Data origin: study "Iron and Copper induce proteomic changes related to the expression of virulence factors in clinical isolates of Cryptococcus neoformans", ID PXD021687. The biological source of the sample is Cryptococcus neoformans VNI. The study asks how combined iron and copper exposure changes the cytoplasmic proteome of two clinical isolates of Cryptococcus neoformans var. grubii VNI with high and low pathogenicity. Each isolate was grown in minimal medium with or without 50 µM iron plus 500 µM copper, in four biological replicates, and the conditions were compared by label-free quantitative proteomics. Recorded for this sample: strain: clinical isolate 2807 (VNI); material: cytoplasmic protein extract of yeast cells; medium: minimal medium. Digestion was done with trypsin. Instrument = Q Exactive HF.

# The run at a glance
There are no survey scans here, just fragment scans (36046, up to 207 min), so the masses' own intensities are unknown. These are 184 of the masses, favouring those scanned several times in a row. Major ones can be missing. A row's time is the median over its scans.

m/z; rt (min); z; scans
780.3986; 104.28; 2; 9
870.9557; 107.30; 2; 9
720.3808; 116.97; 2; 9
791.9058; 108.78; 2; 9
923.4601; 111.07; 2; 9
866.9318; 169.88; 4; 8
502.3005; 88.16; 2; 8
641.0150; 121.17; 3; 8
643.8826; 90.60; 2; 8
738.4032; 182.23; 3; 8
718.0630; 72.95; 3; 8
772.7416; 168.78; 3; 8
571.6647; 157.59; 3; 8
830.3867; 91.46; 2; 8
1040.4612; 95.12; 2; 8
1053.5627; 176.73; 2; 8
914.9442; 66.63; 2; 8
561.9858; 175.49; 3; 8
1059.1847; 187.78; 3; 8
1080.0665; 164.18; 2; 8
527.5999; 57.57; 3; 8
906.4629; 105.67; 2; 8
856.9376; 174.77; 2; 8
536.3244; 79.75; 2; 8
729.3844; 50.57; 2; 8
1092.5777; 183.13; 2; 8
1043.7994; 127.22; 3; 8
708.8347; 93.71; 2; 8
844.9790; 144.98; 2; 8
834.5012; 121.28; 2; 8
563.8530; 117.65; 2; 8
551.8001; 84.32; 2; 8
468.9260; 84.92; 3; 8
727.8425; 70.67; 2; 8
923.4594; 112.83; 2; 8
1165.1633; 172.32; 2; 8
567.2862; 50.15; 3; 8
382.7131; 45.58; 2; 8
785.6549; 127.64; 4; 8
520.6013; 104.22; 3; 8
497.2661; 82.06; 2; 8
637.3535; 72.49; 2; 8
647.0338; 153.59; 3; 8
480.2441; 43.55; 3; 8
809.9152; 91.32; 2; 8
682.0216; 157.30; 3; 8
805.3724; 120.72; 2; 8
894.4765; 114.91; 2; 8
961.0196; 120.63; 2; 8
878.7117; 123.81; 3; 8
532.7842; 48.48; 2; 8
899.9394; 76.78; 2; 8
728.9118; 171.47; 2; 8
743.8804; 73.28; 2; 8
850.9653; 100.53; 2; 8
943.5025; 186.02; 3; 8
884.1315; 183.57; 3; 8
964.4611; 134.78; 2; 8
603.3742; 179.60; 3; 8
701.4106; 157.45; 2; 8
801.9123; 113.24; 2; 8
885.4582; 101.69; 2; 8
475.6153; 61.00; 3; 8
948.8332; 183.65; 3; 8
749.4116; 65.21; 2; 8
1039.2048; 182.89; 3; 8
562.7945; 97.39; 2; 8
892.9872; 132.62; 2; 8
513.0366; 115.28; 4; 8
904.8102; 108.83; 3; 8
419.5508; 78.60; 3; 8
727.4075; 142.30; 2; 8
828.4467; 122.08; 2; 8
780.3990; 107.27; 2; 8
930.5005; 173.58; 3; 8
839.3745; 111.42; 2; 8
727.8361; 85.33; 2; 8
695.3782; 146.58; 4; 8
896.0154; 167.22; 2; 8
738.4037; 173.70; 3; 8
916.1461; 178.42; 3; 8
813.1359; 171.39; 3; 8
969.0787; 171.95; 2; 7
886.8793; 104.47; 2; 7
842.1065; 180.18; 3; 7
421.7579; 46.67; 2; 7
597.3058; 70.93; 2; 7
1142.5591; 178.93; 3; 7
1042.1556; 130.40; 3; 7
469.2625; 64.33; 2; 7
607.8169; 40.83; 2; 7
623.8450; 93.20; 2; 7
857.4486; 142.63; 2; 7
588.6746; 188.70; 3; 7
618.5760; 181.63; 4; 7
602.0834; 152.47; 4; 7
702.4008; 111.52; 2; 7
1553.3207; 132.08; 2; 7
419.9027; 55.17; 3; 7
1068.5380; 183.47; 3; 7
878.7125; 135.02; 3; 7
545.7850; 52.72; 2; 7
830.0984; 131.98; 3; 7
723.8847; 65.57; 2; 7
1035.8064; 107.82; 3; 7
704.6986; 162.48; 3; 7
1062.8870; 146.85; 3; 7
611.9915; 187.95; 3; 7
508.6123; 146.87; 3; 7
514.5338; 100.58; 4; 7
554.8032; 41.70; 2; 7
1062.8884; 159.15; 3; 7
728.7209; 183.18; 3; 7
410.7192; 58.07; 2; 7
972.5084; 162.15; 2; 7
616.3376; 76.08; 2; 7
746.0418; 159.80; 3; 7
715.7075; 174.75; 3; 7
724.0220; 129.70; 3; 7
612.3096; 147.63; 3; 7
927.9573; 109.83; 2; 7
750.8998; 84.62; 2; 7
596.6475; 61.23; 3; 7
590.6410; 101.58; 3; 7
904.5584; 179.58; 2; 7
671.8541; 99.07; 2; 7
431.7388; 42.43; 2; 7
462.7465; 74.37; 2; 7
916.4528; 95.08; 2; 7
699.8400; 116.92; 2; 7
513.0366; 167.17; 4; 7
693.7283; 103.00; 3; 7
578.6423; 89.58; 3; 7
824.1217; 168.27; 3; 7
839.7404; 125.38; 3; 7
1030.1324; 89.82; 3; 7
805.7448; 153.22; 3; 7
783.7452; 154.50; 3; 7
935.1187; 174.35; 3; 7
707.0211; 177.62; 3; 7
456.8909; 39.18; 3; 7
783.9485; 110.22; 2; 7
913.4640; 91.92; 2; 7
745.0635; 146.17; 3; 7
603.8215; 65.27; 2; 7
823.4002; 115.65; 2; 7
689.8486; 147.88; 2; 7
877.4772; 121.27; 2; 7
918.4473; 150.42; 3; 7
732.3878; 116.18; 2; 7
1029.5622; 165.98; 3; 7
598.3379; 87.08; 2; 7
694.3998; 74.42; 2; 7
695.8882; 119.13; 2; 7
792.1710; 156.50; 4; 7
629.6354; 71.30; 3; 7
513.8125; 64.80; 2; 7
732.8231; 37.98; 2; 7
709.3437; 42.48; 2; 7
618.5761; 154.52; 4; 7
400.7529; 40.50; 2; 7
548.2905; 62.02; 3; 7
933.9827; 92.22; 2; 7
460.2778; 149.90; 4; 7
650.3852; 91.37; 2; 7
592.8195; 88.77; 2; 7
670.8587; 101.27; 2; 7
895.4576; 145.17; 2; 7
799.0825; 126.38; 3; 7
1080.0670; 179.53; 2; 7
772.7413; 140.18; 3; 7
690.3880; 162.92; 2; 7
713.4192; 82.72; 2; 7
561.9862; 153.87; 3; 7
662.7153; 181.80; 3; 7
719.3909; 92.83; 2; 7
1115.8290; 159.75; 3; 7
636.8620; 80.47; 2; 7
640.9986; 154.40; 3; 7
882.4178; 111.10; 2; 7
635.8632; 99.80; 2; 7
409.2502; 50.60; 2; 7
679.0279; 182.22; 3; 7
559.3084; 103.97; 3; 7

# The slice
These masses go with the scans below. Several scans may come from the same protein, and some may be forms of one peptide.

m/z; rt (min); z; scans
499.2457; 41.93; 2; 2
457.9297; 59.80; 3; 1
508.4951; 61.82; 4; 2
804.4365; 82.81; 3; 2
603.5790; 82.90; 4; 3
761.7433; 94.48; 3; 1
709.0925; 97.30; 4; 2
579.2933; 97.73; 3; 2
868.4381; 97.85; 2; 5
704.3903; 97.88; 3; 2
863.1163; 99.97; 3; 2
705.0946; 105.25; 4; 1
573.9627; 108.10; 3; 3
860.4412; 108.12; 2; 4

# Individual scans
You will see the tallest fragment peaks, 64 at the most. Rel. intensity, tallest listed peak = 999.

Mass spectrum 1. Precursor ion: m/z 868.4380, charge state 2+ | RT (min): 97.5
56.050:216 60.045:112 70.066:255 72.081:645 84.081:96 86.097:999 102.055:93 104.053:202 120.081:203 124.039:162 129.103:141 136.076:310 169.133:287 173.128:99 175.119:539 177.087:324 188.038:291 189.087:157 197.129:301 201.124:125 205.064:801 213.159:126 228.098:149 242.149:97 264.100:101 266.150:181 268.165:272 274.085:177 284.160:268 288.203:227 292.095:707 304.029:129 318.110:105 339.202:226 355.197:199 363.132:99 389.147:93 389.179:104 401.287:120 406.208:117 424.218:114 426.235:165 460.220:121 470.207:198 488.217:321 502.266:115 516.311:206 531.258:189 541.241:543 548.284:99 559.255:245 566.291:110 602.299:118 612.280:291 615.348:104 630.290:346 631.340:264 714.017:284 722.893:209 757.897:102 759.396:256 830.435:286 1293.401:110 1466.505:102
Shortlist:
1. GM(ox)SPVAAYLAQDDIIR [near certain, 99%]
From: Pyruvate carboxylase (CNAG_05907, J9VP17)
Peaks accounted for: immonium L/I 86.097; b_2 205.064; b_3 292.095; immonium V 72.081; b_6-H2O 541.241; y_1 175.119; b_7 630.290; b_5 488.217; immonium Y 136.076; int(PV) 197.129; b_7-H2O 612.280; int(PV-CO) 169.133; y_7 830.435; int(PVA) 268.165; int(SPV) 284.160; y_5 631.340; y_6 759.396; immonium P 70.066; b_6 559.255; y_2 288.203; int(PVAA) 339.202; y_13++ 722.893; y_4 516.311; immonium M 104.053; int(SPVA) 355.197; b_5-H2O 470.207; a_6 531.258; int(SPV-H2O) 266.150; b_3-H2O 274.085; b_3-CH4SO 228.098; a_5 460.220; y_3 401.287; a_7 602.299; int(PVAAY) 502.266; b_5-CH4SO 424.218; immonium S 60.045; b_7-CH4SO 566.291; int(PVAAYL) 615.348; y_14-NH3++ 757.897; a_3 264.100; int(VAA) 242.149; b_4 389.147

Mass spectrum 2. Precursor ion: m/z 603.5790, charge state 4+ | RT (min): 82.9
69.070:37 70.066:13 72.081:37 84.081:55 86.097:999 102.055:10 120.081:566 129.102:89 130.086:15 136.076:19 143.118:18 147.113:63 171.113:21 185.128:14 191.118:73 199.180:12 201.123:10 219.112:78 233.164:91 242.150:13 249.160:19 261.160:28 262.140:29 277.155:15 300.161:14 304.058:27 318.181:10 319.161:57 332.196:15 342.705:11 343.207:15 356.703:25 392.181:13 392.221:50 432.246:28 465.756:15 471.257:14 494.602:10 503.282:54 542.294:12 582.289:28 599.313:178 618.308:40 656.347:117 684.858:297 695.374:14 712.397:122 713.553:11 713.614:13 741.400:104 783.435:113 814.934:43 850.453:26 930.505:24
Shortlist:
1. KVENAGIAFIGPRPETIDALGDK [near certain, 99%]
From: Pyruvate carboxylase (CNAG_05907, J9VP17)
Peaks accounted for: immonium L/I 86.097; immonium F 120.081; y_13++ 684.858; b_6 599.313; b_7 712.397; y_12++ 656.347; b_8 783.435; y_14++ 741.400; int(FI-CO) 233.164; y_1-H2O 129.102; int(AF) 219.112; int(AF-CO) 191.118; y_1 147.113; y_3 319.161; immonium K-NH3 84.081; y_5 503.282; b_8++ 392.221; y_15++ 814.934; y_6 618.308; immonium V 72.081; y_2 262.140; y_4 432.246; b_6-NH3 582.289; int(FI) 261.160; y_16++ 850.453; b_7++ 356.703; b_9 930.505; int(GI) 171.113; int(GI-CO) 143.118; int(IAF) 332.196; b_9++ 465.756; y_1-NH3 130.086; b_6++ 300.161; b_7-NH3 695.374; b_4 471.257; int(IA) 185.128; int(AGI) 242.150; immonium P 70.066; b_5 542.294; y_14+++ 494.602; int(FIG) 318.181; immonium E 102.055

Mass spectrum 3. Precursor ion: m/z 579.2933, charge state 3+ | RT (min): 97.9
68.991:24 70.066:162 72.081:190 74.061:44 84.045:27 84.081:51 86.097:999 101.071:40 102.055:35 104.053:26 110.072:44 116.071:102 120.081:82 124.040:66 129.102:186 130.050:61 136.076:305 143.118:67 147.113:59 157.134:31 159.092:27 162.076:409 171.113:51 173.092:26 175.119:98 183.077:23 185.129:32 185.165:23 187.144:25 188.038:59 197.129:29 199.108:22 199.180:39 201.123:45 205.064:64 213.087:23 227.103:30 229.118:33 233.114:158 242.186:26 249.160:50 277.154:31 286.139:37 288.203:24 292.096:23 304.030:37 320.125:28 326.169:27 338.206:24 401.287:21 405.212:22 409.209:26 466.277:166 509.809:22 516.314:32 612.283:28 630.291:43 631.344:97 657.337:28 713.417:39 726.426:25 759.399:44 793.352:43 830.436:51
The same neutral mass as scan 1, at another charge and at about the same time. The peaks in common include scan 1's b_7, y_1, y_2, y_3, y_4, y_5, y_6 and y_7.
Shortlist:
1. GM(ox)SPVAAYLAQDDIIR [near certain, 99%]
From: Pyruvate carboxylase (CNAG_05907, J9VP17)
Peaks accounted for: immonium L/I 86.097; immonium Y 136.076; immonium V 72.081; immonium P 70.066; y_1 175.119; y_5 631.344; int(VA-CO) 143.118; b_2 205.064; y_7 830.436; int(VA) 171.113; int(YL-CO) 249.160; int(DI-CO) 201.123; y_6 759.399; b_8 793.352; b_7 630.291; immonium Q 101.071; int(DI) 229.118; y_4 516.314; int(LA) 185.129; int(LA-CO) 157.134; int(YL) 277.154; int(PV) 197.129; b_7-H2O 612.283; immonium Q-NH3 84.045; immonium M 104.053; y_2 288.203; b_3 292.096; int(VAAY) 405.212; y_3 401.287

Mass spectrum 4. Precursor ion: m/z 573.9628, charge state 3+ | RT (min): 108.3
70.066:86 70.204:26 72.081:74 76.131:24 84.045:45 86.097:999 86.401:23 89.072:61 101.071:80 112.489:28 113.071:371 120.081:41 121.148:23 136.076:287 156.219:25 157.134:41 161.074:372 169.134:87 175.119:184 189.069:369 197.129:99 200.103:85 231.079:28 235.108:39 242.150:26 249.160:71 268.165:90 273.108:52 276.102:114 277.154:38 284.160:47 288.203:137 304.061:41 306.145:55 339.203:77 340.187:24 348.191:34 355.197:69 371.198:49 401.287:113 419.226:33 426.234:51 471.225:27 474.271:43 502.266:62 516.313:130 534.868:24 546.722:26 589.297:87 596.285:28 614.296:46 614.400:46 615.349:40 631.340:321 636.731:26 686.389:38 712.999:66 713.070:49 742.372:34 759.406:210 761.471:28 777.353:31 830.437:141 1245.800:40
Compared with scan 3, this peptide measures about 15.99 Da lighter. Recurring here: scan 3's y_1, y_2, y_3, y_4, y_5, y_6 and y_7. Moved by the same mass: scan 3's b_2 to 189.069, b_3 to 276.102, b_7 to 614.296, b_8 to 777.353.
Shortlist:
1. GMSPVAAYLAQDDIIR [near certain, 99%]
From: Pyruvate carboxylase (CNAG_05907, J9VP17)
Peaks accounted for: immonium L/I 86.097; a_2 161.074; b_2 189.069; y_5 631.340; immonium Y 136.076; y_6 759.406; y_1 175.119; y_7 830.437; y_2 288.203; y_4 516.313; b_3 276.102; y_3 401.287; int(PV) 197.129; int(PVA) 268.165; int(PV-CO) 169.134; immonium P 70.066; int(AQ) 200.103; immonium Q 101.071; int(PVAA) 339.203; immonium V 72.081; int(YL-CO) 249.160; int(SPVA) 355.197; int(PVAAY) 502.266; int(AAY) 306.145; y_6-H2O++ 371.198; int(SPV) 284.160; b_7 614.296; immonium Q-NH3 84.045; int(PVAAYL) 615.349; int(AY) 235.108; int(YL) 277.154; int(AYL) 348.191; y_6-NH3 742.372; int(AAYL) 419.226; b_8 777.353; b_7-H2O 596.285; int(VAA) 242.150

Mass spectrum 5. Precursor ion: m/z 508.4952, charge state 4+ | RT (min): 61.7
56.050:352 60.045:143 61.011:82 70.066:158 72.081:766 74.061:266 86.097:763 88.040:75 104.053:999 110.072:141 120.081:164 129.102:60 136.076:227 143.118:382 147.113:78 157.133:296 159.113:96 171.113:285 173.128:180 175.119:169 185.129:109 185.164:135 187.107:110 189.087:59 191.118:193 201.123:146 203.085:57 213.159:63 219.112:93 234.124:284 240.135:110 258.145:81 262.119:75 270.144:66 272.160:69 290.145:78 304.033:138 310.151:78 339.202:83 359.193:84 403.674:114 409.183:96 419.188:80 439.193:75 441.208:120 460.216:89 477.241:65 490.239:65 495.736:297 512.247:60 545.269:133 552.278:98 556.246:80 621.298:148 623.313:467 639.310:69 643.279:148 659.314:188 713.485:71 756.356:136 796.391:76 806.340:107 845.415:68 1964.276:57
Shortlist:
1. TAHELAMSTVAIYSHEDR [near certain, 99%]
From: Pyruvate carboxylase (CNAG_05907, J9VP17)
Peaks accounted for: immonium M 104.053; immonium V 72.081; immonium L/I 86.097; b_6 623.313; int(VA-CO) 143.118; y_8++ 495.736; int(LA-CO) 157.133; int(VA) 171.113; a_1 74.061; immonium Y 136.076; int(TV-CO) 173.128; y_1 175.119; y_5 643.279; int(TV) 201.123; immonium S 60.045; immonium H 110.072; y_9++ 545.269; y_6++ 403.674; int(LA) 185.129; y_6 806.340; b_5 552.278; y_7++ 460.216; int(STVA) 359.193; y_4 556.246; y_3 419.188; y_2 290.145; b_3 310.151; immonium D 88.040; b_4 439.193; y_11++ 639.310; int(TVA) 272.160; b_10-H2O++ 512.247; int(ST) 189.087; int(AM) 203.085

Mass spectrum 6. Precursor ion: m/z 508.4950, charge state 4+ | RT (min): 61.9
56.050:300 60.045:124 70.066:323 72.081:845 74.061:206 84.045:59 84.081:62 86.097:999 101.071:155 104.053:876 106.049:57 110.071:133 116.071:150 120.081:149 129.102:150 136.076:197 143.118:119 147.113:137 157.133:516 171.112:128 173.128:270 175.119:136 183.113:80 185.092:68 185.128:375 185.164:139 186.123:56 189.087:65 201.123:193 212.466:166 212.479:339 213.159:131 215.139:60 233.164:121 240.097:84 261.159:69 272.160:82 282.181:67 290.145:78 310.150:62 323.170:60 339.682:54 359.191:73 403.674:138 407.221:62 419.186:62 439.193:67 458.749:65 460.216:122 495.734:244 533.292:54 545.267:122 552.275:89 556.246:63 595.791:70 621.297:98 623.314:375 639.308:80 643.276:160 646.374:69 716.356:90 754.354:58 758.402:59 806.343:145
Same precursor as scan 5 and at about the same time. Shared peaks include that scan's y_4, y_5, y_6, y_6++, y_7++, y_8++, y_9++ and y_11++.
Shortlist:
1. TAHELAMSTVAIYSHEDR [near certain, 99%]
From: Pyruvate carboxylase (CNAG_05907, J9VP17)
Peaks accounted for: immonium L/I 86.097; immonium M 104.053; immonium V 72.081; int(LA-CO) 157.133; b_6 623.314; int(LA) 185.128; int(TV-CO) 173.128; y_8++ 495.734; a_1 74.061; immonium Y 136.076; int(TV) 201.123; y_5 643.276; y_6 806.343; y_6++ 403.674; y_1 175.119; immonium H 110.071; int(VA) 171.112; immonium S 60.045; y_7++ 460.216; y_9++ 545.267; int(VA-CO) 143.118; b_5 552.275; int(TVA) 272.160; int(TV-H2O) 183.113; y_11++ 639.308; y_2 290.145; int(STVA) 359.191; y_10++ 595.791; b_4 439.193; int(ST) 189.087; y_4 556.246; b_3 310.150; y_3 419.186; immonium E-H2O 84.045; b_7 754.354

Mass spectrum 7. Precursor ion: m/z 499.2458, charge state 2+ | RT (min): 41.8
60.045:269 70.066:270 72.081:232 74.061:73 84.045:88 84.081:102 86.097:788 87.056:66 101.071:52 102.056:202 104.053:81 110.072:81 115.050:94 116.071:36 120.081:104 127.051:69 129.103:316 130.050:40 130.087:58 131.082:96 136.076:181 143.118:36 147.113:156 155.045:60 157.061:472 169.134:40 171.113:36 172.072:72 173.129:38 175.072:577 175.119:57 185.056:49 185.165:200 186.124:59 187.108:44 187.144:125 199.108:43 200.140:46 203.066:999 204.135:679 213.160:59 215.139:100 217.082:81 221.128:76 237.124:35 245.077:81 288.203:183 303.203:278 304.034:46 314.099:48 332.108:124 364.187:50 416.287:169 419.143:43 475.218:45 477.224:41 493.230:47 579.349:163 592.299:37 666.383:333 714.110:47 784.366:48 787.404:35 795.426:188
Shortlist:
1. SDESYLVGK [near certain, 99%]
From: Pyruvate carboxylase (CNAG_05907, J9VP17)
Peaks accounted for: b_2 203.066; immonium L/I 86.097; y_2 204.135; a_2 175.072; y_6 666.383; y_1-H2O 129.103; y_3 303.203; a_1 60.045; immonium V 72.081; immonium E 102.056; int(LV-CO) 185.165; y_7 795.426; immonium Y 136.076; y_4 416.287; y_5 579.349; y_1 147.113; b_3 332.108; immonium K-NH3 84.081; immonium E-H2O 84.045; int(ES) 217.082; int(DE) 245.077; y_2-H2O 186.124; int(LV) 213.160; y_1-NH3 130.087; int(SYL) 364.187; b_2-H2O 185.056; b_3-H2O 314.099; int(ESYL) 493.230; y_2-NH3 187.108; b_4 419.143

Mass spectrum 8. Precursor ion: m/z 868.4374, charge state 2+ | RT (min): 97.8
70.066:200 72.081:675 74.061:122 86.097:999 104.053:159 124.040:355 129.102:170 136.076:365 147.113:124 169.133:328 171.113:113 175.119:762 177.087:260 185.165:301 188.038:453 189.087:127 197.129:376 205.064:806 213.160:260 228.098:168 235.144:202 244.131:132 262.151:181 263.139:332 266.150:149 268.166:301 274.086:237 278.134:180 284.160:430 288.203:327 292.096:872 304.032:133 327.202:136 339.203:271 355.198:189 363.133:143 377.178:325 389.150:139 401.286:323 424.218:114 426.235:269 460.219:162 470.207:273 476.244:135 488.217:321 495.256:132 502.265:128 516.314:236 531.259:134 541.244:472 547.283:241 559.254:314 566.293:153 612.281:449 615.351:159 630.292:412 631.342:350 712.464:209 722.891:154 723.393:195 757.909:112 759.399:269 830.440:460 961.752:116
The same precursor as scan 1 and at about the same time. Recurring here: scan 1's y_1, y_2, y_3, y_4, y_5, y_6, y_7 and y_13++.
Shortlist:
1. GM(ox)SPVAAYLAQDDIIR [near certain, 99%]
From: Pyruvate carboxylase (CNAG_05907, J9VP17)
Peaks accounted for: immonium L/I 86.097; b_3 292.096; b_2 205.064; y_1 175.119; immonium V 72.081; b_6-H2O 541.244; y_7 830.440; b_7-H2O 612.281; int(SPV) 284.160; b_7 630.292; int(PV) 197.129; immonium Y 136.076; y_5 631.342; int(PV-CO) 169.133; y_2 288.203; y_3 401.286; b_5 488.217; b_6 559.254; int(PVA) 268.166; b_5-H2O 470.207; int(PVAA) 339.203; y_6 759.399; b_3-H2O 274.086; y_4 516.314; immonium P 70.066; y_13++ isotope 723.393; int(SPVA) 355.198; b_3-CH4SO 228.098; a_5 460.219; immonium M 104.053; int(PVAAYL) 615.351; y_13++ 722.891; b_7-CH4SO 566.293; int(SPV-H2O) 266.150; b_4 389.150; a_6 531.259; b_6-CH4SO 495.256; int(PVAAY) 502.265; b_5-CH4SO 424.218; int(VA) 171.113

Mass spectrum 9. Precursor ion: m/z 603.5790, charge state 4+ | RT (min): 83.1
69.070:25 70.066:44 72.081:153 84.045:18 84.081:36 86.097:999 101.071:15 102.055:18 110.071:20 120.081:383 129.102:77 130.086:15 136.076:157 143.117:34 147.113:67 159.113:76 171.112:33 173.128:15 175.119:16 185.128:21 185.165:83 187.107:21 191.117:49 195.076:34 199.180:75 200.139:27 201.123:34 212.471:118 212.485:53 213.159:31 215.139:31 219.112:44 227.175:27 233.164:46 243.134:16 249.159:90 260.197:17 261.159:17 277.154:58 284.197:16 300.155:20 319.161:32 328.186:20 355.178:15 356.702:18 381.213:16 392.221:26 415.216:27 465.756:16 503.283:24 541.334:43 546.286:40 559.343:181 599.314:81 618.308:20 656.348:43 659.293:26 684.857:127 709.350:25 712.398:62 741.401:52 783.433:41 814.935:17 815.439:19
Same precursor as scan 2 and at about the same time. Recurring here: scan 2's y_1, y_3, y_5, y_6, y_12++, y_13++, y_14++ and y_15++.
Shortlist:
1. KVENAGIAFIGPRPETIDALGDK [very likely, 90%]
From: Pyruvate carboxylase (CNAG_05907, J9VP17)
Peaks accounted for: immonium L/I 86.097; immonium F 120.081; immonium V 72.081; y_13++ 684.857; b_6 599.314; y_1-H2O 129.102; y_1 147.113; b_7 712.398; y_14++ 741.401; int(AF-CO) 191.117; int(FI-CO) 233.164; immonium P 70.066; int(AF) 219.112; y_12++ 656.348; b_8 783.433; immonium K-NH3 84.081; int(GI-CO) 143.117; int(GI) 171.112; y_3 319.161; int(TI) 215.139; y_4-NH3 415.216; b_8++ 392.221; y_5 503.283; int(IA) 185.128; y_6 618.308; int(IDA) 300.155; y_15++ isotope 815.439; b_7++ 356.702; immonium E-H2O 84.045; immonium E 102.055; int(FI) 261.159; y_15++ 814.935; b_9++ 465.756; y_1-NH3 130.086

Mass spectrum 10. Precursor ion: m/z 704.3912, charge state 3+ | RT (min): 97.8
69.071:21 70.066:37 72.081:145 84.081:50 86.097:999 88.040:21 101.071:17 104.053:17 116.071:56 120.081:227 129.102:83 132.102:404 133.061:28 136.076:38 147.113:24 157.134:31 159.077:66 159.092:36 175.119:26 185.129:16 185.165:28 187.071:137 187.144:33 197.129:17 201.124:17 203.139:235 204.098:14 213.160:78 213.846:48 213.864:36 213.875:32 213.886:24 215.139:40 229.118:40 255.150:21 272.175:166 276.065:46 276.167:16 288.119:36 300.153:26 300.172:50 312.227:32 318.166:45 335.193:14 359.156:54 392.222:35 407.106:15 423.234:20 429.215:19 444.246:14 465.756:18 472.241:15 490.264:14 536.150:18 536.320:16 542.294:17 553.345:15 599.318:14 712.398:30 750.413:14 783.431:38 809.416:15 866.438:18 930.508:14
Against scan 2, the neutral mass is about 300.14 Da lighter. Shared peaks include scan 2's b_5, b_6, b_7, b_8, b_8++, b_9 and b_9++. Shifted by that mass: scan 2's y_6 to 318.166 (y_3 here).
Shortlist:
1. KVENAGIAFIGPRPETIDAL [likely, 75%]
2. anything else [long shot, 25%]
From: Pyruvate carboxylase (CNAG_05907, J9VP17), if the peptide is right
Peaks accounted for: immonium L/I 86.097; y_1 132.102; y_2 203.139; immonium F 120.081; immonium V 72.081; int(DA) 187.071; int(DA-CO) 159.077; immonium K-NH3 84.081; y_3 318.166; int(TI) 215.139; int(VE) 229.118; b_8 783.431; immonium P 70.066; b_8++ 392.222; int(TI-CO) 187.144; b_7 712.398; y_3-H2O 300.153; immonium D 88.040; b_9++ 465.756; int(VE-CO) 201.124; b_5 542.294; int(TI-H2O) 197.129; y_2-H2O 185.129; b_6 599.318; b_9 930.508

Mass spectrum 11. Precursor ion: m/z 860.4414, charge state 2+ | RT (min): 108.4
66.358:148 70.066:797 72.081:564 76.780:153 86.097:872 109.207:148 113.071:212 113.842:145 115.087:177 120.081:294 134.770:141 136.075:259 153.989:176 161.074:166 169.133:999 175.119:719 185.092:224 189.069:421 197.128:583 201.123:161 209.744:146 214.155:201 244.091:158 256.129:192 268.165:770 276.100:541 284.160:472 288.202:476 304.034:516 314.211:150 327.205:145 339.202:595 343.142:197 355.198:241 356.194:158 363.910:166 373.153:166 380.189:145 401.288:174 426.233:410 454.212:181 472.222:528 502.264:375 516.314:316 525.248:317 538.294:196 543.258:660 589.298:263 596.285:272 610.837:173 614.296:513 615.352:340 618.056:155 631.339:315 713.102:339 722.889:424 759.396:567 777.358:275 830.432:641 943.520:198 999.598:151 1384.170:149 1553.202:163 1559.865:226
The same neutral mass as scan 4, at another charge and at about the same time. Recurring here: scan 4's b_8, y_1, y_2, y_3, y_4, y_5, y_6 and y_7.
Shortlist:
1. GMSPVAAYLAQDDIIR [near certain, 99%]
From: Pyruvate carboxylase (CNAG_05907, J9VP17)
Peaks accounted for: int(PV-CO) 169.133; immonium L/I 86.097; immonium P 70.066; int(PVA) 268.165; y_1 175.119; b_6 543.258; y_7 830.432; int(PVAA) 339.202; int(PV) 197.128; y_6 759.396; immonium V 72.081; b_3 276.100; b_5 472.222; b_7 614.296; y_2 288.202; int(SPV) 284.160; y_13++ 722.889; b_2 189.069; int(PVAAY) 502.264; int(PVAAYL) 615.352; b_6-H2O 525.248; y_4 516.314; y_5 631.339; b_8 777.358; b_7-H2O 596.285; immonium Y 136.075; int(SPVA) 355.198; int(SP) 185.092; y_8 943.520; b_5-H2O 454.212; y_3 401.288; a_2 161.074; b_4 373.153; int(QD) 244.091

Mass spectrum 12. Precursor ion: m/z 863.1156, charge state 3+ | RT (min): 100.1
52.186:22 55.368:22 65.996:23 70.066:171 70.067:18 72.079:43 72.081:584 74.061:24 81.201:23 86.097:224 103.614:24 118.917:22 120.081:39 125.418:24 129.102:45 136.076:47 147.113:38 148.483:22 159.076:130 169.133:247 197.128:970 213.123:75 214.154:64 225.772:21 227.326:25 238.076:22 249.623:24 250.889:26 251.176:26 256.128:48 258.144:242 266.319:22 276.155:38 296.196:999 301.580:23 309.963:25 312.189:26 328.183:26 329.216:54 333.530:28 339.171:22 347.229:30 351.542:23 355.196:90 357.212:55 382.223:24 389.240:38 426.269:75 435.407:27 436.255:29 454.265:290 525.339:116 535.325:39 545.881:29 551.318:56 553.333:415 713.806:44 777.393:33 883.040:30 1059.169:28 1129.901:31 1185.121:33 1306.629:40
Shortlist:
1. TGVPVVPGTPGPVESYDKAAEFIEK [very likely, 90%]
From: Pyruvate carboxylase (CNAG_05907, J9VP17)
Peaks accounted for: int(VPV) 296.196; immonium V 72.081; b_6 553.333; b_5 454.265; b_3 258.144; immonium L/I 86.097; immonium P 70.066; b_2 159.076; a_6 525.339; b_4 355.196; a_5 426.269; int(PVVPGT) 551.318; int(PGT) 256.128; immonium Y 136.076; y_1-H2O 129.102; immonium F 120.081; b_6-H2O 535.325; y_3 389.240; y_2 276.155; y_1 147.113; b_5-H2O 436.255; y_1++ 74.061

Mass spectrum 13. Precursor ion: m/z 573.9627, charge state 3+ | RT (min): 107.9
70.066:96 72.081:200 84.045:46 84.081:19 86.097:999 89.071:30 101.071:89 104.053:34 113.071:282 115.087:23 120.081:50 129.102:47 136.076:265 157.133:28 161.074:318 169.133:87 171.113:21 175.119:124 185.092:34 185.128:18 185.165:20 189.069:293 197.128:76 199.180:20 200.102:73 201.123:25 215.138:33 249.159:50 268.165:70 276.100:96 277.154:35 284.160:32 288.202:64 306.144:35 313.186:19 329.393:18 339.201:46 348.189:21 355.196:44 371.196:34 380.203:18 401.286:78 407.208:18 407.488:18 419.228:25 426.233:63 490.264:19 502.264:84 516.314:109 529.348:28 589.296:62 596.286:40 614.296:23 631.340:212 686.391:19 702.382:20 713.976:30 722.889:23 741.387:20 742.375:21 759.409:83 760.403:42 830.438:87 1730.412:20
The same precursor as scan 4 and at about the same time. The peaks in common include that scan's b_3, b_7, y_1, y_2, y_3, y_4, y_5 and y_7.
Shortlist:
1. GMSPVAAYLAQDDIIR [near certain, 99%]
From: Pyruvate carboxylase (CNAG_05907, J9VP17)
Peaks accounted for: immonium L/I 86.097; a_2 161.074; b_2 189.069; immonium Y 136.076; y_5 631.340; immonium V 72.081; y_1 175.119; y_4 516.314; b_3 276.100; immonium P 70.066; immonium Q 101.071; y_7 830.438; int(PV-CO) 169.133; int(PVAAY) 502.264; y_3 401.286; int(PV) 197.128; int(AQ) 200.102; int(PVA) 268.165; y_2 288.202; int(YL-CO) 249.159; immonium Q-NH3 84.045; int(PVAA) 339.201; int(SPVA) 355.196; b_7-H2O 596.286; int(YL) 277.154; int(AAY) 306.144; int(SP) 185.092; immonium M 104.053; y_6-H2O++ 371.196; int(SPV) 284.160; int(LA-CO) 157.133; int(AAYL) 419.228; b_7 614.296; y_13++ 722.889; int(AYL) 348.189; y_6-NH3 742.375; int(VA) 171.113; y_6-H2O 741.387; int(LAQ) 313.186; y_6++ 380.203; int(LA) 185.128; y_7-NH3++ 407.208

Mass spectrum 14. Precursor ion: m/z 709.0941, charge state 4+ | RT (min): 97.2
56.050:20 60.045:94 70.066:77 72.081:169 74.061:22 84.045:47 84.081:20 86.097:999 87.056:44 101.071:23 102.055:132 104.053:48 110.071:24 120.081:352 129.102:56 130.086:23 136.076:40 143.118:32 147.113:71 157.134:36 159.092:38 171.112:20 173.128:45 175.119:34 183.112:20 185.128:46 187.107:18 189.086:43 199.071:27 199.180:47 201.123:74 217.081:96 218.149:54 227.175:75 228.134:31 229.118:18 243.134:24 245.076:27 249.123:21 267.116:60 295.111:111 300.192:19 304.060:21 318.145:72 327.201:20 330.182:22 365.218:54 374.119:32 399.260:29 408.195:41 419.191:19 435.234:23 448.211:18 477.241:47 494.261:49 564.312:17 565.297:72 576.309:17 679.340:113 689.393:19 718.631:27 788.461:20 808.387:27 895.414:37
Shortlist:
1. IALEHEVDM(ox)IHPGYGFLSENAEFAK [very likely, 90%]
From: Pyruvate carboxylase (CNAG_05907, J9VP17)
Peaks accounted for: immonium L/I 86.097; immonium F 120.081; immonium V 72.081; immonium E 102.055; y_6 679.340; int(SE) 217.081; immonium S 60.045; immonium P 70.066; y_2-NH3 201.123; int(PGY) 318.145; y_5 565.297; y_1 147.113; y_1-H2O 129.102; y_3 365.218; y_2 218.149; y_4 494.261; immonium M 104.053; immonium E-H2O 84.045; b_2 185.128; immonium N 87.056; int(SE-CO) 189.086; immonium Y 136.076; y_8 895.414; a_2 157.134; y_7 808.387; int(SE-H2O) 199.071; immonium H 110.071; int(LE) 243.134; y_1-NH3 130.086; y_1++ 74.061; immonium K-NH3 84.081; y_3++ 183.112; int(AEFA) 419.191; y_8++ 448.211; int(EV) 229.118; b_5 564.312

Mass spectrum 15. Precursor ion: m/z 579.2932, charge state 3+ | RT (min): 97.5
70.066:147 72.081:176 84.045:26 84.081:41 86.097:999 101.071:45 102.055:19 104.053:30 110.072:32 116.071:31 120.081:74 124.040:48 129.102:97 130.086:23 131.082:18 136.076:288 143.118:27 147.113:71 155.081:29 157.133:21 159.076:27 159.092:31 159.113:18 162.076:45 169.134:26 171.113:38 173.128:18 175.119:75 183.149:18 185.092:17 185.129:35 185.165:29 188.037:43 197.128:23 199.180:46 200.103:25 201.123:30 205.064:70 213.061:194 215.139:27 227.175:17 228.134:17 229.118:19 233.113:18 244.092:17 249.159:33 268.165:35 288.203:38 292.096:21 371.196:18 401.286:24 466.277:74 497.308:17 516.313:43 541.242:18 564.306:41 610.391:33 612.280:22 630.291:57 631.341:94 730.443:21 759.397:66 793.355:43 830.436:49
Same precursor as scan 3 and at about the same time. Shared peaks include that scan's b_8, y_1, y_2, y_3, y_4, y_5, y_6 and y_7.
Shortlist:
1. GM(ox)SPVAAYLAQDDIIR [near certain, 99%]
From: Pyruvate carboxylase (CNAG_05907, J9VP17)
Peaks accounted for: immonium L/I 86.097; immonium Y 136.076; immonium V 72.081; immonium P 70.066; y_5 631.341; y_1 175.119; b_2 205.064; y_6 759.397; b_7 630.291; y_7 830.436; int(II-CO) 199.180; immonium Q 101.071; y_4 516.313; b_8 793.355; int(VA) 171.113; y_2 288.203; int(LA) 185.129; int(PVA) 268.165; immonium M 104.053; int(DI-CO) 201.123; int(VA-CO) 143.118; immonium Q-NH3 84.045; int(PV-CO) 169.134; int(AQ) 200.103; y_3 401.286; int(PV) 197.128; b_7-H2O 612.280; int(LA-CO) 157.133; b_3 292.096; int(DI) 229.118; y_6-H2O++ 371.196; b_6-H2O 541.242; int(SP) 185.092; int(QD) 244.092; int(II) 227.175

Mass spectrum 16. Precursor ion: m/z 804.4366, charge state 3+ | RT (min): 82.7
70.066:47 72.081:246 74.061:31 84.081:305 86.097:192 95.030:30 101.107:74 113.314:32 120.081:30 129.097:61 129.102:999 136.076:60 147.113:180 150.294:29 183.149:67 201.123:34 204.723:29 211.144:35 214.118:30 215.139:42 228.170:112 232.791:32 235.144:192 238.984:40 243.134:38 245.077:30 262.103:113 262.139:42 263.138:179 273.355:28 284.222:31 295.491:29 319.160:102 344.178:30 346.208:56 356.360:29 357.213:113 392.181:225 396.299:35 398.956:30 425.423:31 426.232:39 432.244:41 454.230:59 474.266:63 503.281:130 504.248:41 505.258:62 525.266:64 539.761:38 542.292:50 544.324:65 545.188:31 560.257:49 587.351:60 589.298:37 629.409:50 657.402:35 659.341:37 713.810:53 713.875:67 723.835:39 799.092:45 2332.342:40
The same neutral mass as scan 2, at another charge and at about the same time. Recurring here: scan 2's b_5, y_1, y_2, y_3, y_4 and y_5.
Shortlist:
1. KVENAGIAFIGPRPETIDALGDK [very likely, 90%]
From: Pyruvate carboxylase (CNAG_05907, J9VP17)
Peaks accounted for: y_1-H2O 129.102; immonium K-NH3 84.081; immonium V 72.081; immonium L/I 86.097; y_1 147.113; b_5-NH3++ 263.138; y_5 503.281; b_3 357.213; b_2 228.170; y_3 319.160; a_1 101.107; b_5-NH3 525.266; b_4-NH3 454.230; b_5 542.292; immonium P 70.066; y_2 262.139; y_4 432.244; b_2-NH3 211.144; y_1++ 74.061; immonium F 120.081; int(ETI) 344.178

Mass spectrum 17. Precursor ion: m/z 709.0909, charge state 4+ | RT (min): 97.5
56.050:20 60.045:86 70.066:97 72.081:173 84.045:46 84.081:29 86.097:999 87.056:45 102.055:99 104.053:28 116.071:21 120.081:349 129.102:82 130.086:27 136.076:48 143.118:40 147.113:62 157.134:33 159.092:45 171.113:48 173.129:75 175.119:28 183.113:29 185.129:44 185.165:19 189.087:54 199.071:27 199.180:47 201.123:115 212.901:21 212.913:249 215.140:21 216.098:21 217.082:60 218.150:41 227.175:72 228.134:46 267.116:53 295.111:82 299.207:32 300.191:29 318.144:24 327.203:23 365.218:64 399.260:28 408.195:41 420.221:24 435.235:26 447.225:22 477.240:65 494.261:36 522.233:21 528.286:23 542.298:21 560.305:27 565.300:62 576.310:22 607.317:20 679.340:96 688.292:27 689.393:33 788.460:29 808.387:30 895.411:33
The same precursor as scan 14 and at about the same time. Recurring here: that scan's y_2, y_3, y_3++, y_4, y_5, y_6, y_7 and y_8.
Shortlist:
1. IALEHEVDM(ox)IHPGYGFLSENAEFAK [very likely, 90%]
From: Pyruvate carboxylase (CNAG_05907, J9VP17)
Peaks accounted for: immonium L/I 86.097; immonium F 120.081; immonium V 72.081; y_2-NH3 201.123; immonium E 102.055; immonium P 70.066; y_6 679.340; immonium S 60.045; y_1-H2O 129.102; y_3 365.218; y_5 565.300; y_1 147.113; int(SE) 217.082; int(SE-CO) 189.087; immonium Y 136.076; immonium E-H2O 84.045; immonium N 87.056; b_2 185.129; y_2 218.150; y_4 494.261; y_8 895.411; a_2 157.134; y_7 808.387; immonium K-NH3 84.081; y_3++ 183.113; immonium M 104.053; y_1-NH3 130.086; int(SE-H2O) 199.071; int(PGY) 318.144; int(PGYGF) 522.233

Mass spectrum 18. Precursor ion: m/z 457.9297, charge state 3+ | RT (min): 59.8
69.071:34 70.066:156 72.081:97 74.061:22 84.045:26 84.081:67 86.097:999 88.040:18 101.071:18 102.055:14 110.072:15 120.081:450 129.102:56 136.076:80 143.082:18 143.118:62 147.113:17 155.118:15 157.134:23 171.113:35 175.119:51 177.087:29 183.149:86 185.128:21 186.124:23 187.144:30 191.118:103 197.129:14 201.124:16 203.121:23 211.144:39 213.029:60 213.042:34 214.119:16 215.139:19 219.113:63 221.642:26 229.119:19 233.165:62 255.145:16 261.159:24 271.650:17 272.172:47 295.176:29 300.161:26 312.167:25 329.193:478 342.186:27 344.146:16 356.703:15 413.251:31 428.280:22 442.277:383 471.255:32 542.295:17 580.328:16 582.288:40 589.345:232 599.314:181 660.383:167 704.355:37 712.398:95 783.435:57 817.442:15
Compared with scan 2, this peptide measures about 1039.52 Da lighter. Shared peaks include that scan's b_4, b_5, b_6, b_6++, b_7, b_7++ and b_8. Moved by the same mass, divided by the ion's charge: that scan's y_14++ to 221.642 (y_4++ here), y_15++ to 295.176 (y_5++ here).
Shortlist:
1. KVENAGIAFIGPR [near certain, 99%]
From: Pyruvate carboxylase (CNAG_05907, J9VP17)
Peaks accounted for: immonium L/I 86.097; y_3 329.193; immonium F 120.081; y_4 442.277; y_5 589.345; b_6 599.314; y_6 660.383; immonium P 70.066; int(AF-CO) 191.118; immonium V 72.081; b_7 712.398; immonium K-NH3 84.081; int(AF) 219.113; int(FI-CO) 233.165; int(GI-CO) 143.118; b_8 783.435; y_1 175.119; y_2 272.172; b_6-NH3 582.288; b_2-NH3 211.144; int(GI) 171.113; b_4 471.255; y_5++ 295.176; b_6++ 300.161; y_4++ 221.642; immonium E-H2O 84.045; y_3-NH3 312.167; int(FI) 261.159; int(IA-CO) 157.134; int(IA) 185.128; int(VE) 229.119; b_5++ 271.650; b_5 542.295; y_2-NH3 255.145; int(VE-CO) 201.124; b_7++ 356.703; immonium E 102.055

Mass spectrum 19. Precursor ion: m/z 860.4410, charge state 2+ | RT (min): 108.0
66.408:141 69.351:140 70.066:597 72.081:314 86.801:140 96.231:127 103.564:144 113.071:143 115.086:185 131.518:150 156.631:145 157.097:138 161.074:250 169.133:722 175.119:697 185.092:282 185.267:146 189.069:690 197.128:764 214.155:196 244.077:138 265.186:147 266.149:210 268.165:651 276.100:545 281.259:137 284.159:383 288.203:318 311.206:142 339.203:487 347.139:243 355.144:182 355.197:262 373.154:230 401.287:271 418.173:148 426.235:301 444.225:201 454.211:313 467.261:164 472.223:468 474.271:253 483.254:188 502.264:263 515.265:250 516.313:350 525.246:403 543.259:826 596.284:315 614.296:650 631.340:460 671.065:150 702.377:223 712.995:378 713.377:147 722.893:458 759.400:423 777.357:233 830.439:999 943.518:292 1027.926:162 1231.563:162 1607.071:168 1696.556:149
Same precursor as scan 11 and at about the same time. Shared peaks include scan 11's y_2, y_3, y_4, y_5, y_6, y_7, y_8 and y_13++.
Shortlist:
1. GMSPVAAYLAQDDIIR [near certain, 99%]
From: Pyruvate carboxylase (CNAG_05907, J9VP17)
Peaks accounted for: y_7 830.439; b_6 543.259; int(PV) 197.128; int(PV-CO) 169.133; y_1 175.119; b_2 189.069; int(PVA) 268.165; b_7 614.296; immonium P 70.066; b_3 276.100; int(PVAA) 339.203; b_5 472.223; y_5 631.340; y_13++ 722.893; y_6 759.400; b_6-H2O 525.246; int(SPV) 284.159; y_4 516.313; y_2 288.203; b_7-H2O 596.284; immonium V 72.081; b_5-H2O 454.211; y_8 943.518; int(SP) 185.092; y_3 401.287; int(PVAAY) 502.264; int(SPVA) 355.197; a_2 161.074; a_6 515.265; b_8 777.357; b_4 373.154; int(SPV-H2O) 266.149; a_5 444.225; b_4-H2O 355.144; int(SP-CO) 157.097

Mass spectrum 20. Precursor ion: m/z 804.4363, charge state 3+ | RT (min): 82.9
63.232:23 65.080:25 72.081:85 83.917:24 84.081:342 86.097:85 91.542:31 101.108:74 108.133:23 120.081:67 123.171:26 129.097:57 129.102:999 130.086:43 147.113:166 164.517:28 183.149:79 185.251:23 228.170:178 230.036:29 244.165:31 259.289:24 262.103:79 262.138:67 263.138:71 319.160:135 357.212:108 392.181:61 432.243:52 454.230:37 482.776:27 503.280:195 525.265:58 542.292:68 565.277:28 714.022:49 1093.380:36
Same neutral mass as scan 2, at another charge and at about the same time. Shared peaks include scan 2's b_5, y_1, y_2, y_3, y_4 and y_5.
Shortlist:
1. KVENAGIAFIGPRPETIDALGDK [very likely, 90%]
From: Pyruvate carboxylase (CNAG_05907, J9VP17)
Peaks accounted for: y_1-H2O 129.102; immonium K-NH3 84.081; y_5 503.280; b_2 228.170; y_1 147.113; y_3 319.160; b_3 357.212; immonium V 72.081; immonium L/I 86.097; a_1 101.108; b_5-NH3++ 263.138; b_5 542.292; immonium F 120.081; y_2 262.138; b_5-NH3 525.265; y_4 432.243; y_1-NH3 130.086; b_4-NH3 454.230

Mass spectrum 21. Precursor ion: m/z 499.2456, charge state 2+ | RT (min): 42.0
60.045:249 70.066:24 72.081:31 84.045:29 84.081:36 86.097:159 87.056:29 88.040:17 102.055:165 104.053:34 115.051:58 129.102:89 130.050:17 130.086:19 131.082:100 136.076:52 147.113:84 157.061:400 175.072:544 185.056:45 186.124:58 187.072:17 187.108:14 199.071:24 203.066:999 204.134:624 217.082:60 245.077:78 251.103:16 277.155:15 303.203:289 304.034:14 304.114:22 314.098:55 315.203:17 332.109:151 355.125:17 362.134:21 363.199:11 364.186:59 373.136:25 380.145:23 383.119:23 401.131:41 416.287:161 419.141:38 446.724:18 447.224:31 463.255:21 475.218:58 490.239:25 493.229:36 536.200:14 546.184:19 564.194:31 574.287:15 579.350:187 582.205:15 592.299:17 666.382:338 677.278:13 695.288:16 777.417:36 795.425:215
Same precursor as scan 7 and at about the same time. Shared peaks include scan 7's b_4, y_1, y_2, y_3, y_4, y_5, y_6 and y_7.
Shortlist:
1. SDESYLVGK [near certain, 99%]
From: Pyruvate carboxylase (CNAG_05907, J9VP17)
Peaks accounted for: b_2 203.066; y_2 204.134; a_2 175.072; y_6 666.382; y_3 303.203; a_1 60.045; y_7 795.425; y_5 579.350; immonium E 102.055; y_4 416.287; immonium L/I 86.097; b_3 332.109; y_1-H2O 129.102; y_1 147.113; int(DE) 245.077; int(ES) 217.082; int(SYL) 364.186; y_2-H2O 186.124; b_3-H2O 314.098; immonium Y 136.076; b_2-H2O 185.056; b_4-H2O 401.131; b_4 419.141; int(ESYL) 493.229; y_7-H2O 777.417; immonium K-NH3 84.081; b_5-H2O 564.194; immonium V 72.081; immonium E-H2O 84.045; precursor-H2O++ 490.239; int(ES-H2O) 199.071; int(ESY) 380.145; a_3 304.114; int(ESY-H2O) 362.134; int(SYLV) 463.255; y_1-NH3 130.086; y_8-H2O++ 446.724; immonium D 88.040; int(SY) 251.103; b_6 695.288; b_5 582.205; int(YL) 277.155; y_2-NH3 187.108; b_6-H2O 677.278

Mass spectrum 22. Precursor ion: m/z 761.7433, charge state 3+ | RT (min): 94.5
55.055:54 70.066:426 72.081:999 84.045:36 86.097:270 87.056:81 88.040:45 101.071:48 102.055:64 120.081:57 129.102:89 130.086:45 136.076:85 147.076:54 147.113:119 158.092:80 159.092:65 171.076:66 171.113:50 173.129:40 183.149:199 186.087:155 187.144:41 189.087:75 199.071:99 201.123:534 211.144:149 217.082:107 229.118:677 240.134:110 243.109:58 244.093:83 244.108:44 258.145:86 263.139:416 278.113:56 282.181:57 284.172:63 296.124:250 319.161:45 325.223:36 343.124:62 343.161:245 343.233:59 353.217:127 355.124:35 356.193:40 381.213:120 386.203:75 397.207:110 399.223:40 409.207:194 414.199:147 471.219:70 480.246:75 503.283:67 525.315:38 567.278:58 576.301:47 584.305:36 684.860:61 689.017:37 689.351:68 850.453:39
Compared with scan 2, the neutral mass is about 128.08 Da lighter. Recurring here: scan 2's y_1, y_3, y_5, y_13++ and y_16++. Shifted by that mass: that scan's b_7 to 584.305 (b_6 here).
Shortlist:
1. VENAGIAFIGPRPETIDALGDK [very likely, 90%]
From: Pyruvate carboxylase (CNAG_05907, J9VP17)
Peaks accounted for: immonium V 72.081; b_2 229.118; a_2 201.123; immonium P 70.066; immonium L/I 86.097; b_3 343.161; int(NA) 186.087; b_4 414.199; y_1 147.113; y_1-H2O 129.102; int(EN) 244.093; immonium N 87.056; int(NA-CO) 158.092; a_4 386.203; b_5 471.219; y_5 503.283; immonium E 102.055; y_13++ 684.860; b_6-NH3 567.278; int(NAG) 243.109; immonium F 120.081; int(GI) 171.113; y_1-NH3 130.086; y_3 319.161; immonium D 88.040; int(NAGI) 356.193; y_16++ 850.453; immonium E-H2O 84.045; b_6 584.305

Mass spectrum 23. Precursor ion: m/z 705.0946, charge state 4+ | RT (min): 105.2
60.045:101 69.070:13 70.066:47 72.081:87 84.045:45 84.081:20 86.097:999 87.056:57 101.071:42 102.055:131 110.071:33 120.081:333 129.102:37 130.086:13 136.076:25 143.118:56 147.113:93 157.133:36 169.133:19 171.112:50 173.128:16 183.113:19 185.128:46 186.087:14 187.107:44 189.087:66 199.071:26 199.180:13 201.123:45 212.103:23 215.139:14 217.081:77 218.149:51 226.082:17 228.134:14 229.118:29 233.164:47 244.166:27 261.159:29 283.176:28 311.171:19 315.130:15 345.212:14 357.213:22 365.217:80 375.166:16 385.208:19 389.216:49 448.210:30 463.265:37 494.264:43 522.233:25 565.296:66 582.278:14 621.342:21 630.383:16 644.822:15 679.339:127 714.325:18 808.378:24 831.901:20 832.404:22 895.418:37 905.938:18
Compared with scan 17, the neutral mass is about 15.99 Da lighter. Recurring here: scan 17's y_2, y_3, y_3++, y_4, y_5, y_6, y_7 and y_8.
Shortlist:
1. IALEHEVDMIHPGYGFLSENAEFAK [very likely, 90%]
From: Pyruvate carboxylase (CNAG_05907, J9VP17)
Peaks accounted for: immonium L/I 86.097; immonium F 120.081; immonium E 102.055; y_6 679.339; immonium S 60.045; y_1 147.113; immonium V 72.081; y_3 365.217; int(SE) 217.081; int(SE-CO) 189.087; y_5 565.296; immonium N 87.056; y_2 218.149; immonium P 70.066; int(FL-CO) 233.164; b_2 185.128; immonium E-H2O 84.045; y_2-NH3 201.123; y_4 494.264; y_8 895.418; y_1-H2O 129.102; a_2 157.133; immonium H 110.071; y_8++ 448.210; int(EV) 229.118; int(FL) 261.159; int(SE-H2O) 199.071; int(PGYGF) 522.233; immonium Y 136.076; y_7 808.378; b_15++ isotope 832.404; immonium K-NH3 84.081; b_15++ 831.901; y_3++ 183.113; int(PGYG) 375.166; b_11++ 644.822; int(ENA) 315.130; int(NA) 186.087; y_1-NH3 130.086

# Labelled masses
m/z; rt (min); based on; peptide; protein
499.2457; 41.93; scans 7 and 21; SDESYLVGK; Pyruvate carboxylase (J9VP17)
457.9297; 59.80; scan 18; KVENAGIAFIGPR; Pyruvate carboxylase (J9VP17)
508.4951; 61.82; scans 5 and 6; TAHELAMSTVAIYSHEDR; Pyruvate carboxylase (J9VP17)
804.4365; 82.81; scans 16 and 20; KVENAGIAFIGPRPETIDALGDK; Pyruvate carboxylase (J9VP17)
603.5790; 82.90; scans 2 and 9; KVENAGIAFIGPRPETIDALGDK; Pyruvate carboxylase (J9VP17)
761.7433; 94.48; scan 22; VENAGIAFIGPRPETIDALGDK; Pyruvate carboxylase (J9VP17)
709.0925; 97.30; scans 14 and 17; IALEHEVDM(ox)IHPGYGFLSENAEFAK; Pyruvate carboxylase (J9VP17)
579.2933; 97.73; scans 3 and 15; GM(ox)SPVAAYLAQDDIIR; Pyruvate carboxylase (J9VP17)
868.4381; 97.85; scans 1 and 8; GM(ox)SPVAAYLAQDDIIR; Pyruvate carboxylase (J9VP17)
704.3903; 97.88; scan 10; KVENAGIAFIGPRPETIDAL (uncertain); Pyruvate carboxylase (J9VP17), if the peptide is right
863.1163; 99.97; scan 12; TGVPVVPGTPGPVESYDKAAEFIEK; Pyruvate carboxylase (J9VP17)
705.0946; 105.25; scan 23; IALEHEVDMIHPGYGFLSENAEFAK; Pyruvate carboxylase (J9VP17)
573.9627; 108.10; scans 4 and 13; GMSPVAAYLAQDDIIR; Pyruvate carboxylase (J9VP17)
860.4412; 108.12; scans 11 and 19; GMSPVAAYLAQDDIIR; Pyruvate carboxylase (J9VP17)

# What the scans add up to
- Scans 1, 2, 3, 4, 5, 6, 7, 8, 9, 11, 12, 13, 14, 15, 16, 17, 18, 19, 20, 21, 22 and 23: 8 peptides of Pyruvate carboxylase (CNAG_05907, J9VP17). These scans cover residues 72-89, 97-169 and 179-203 of its 1203 residues. Scan 10 may belong here too.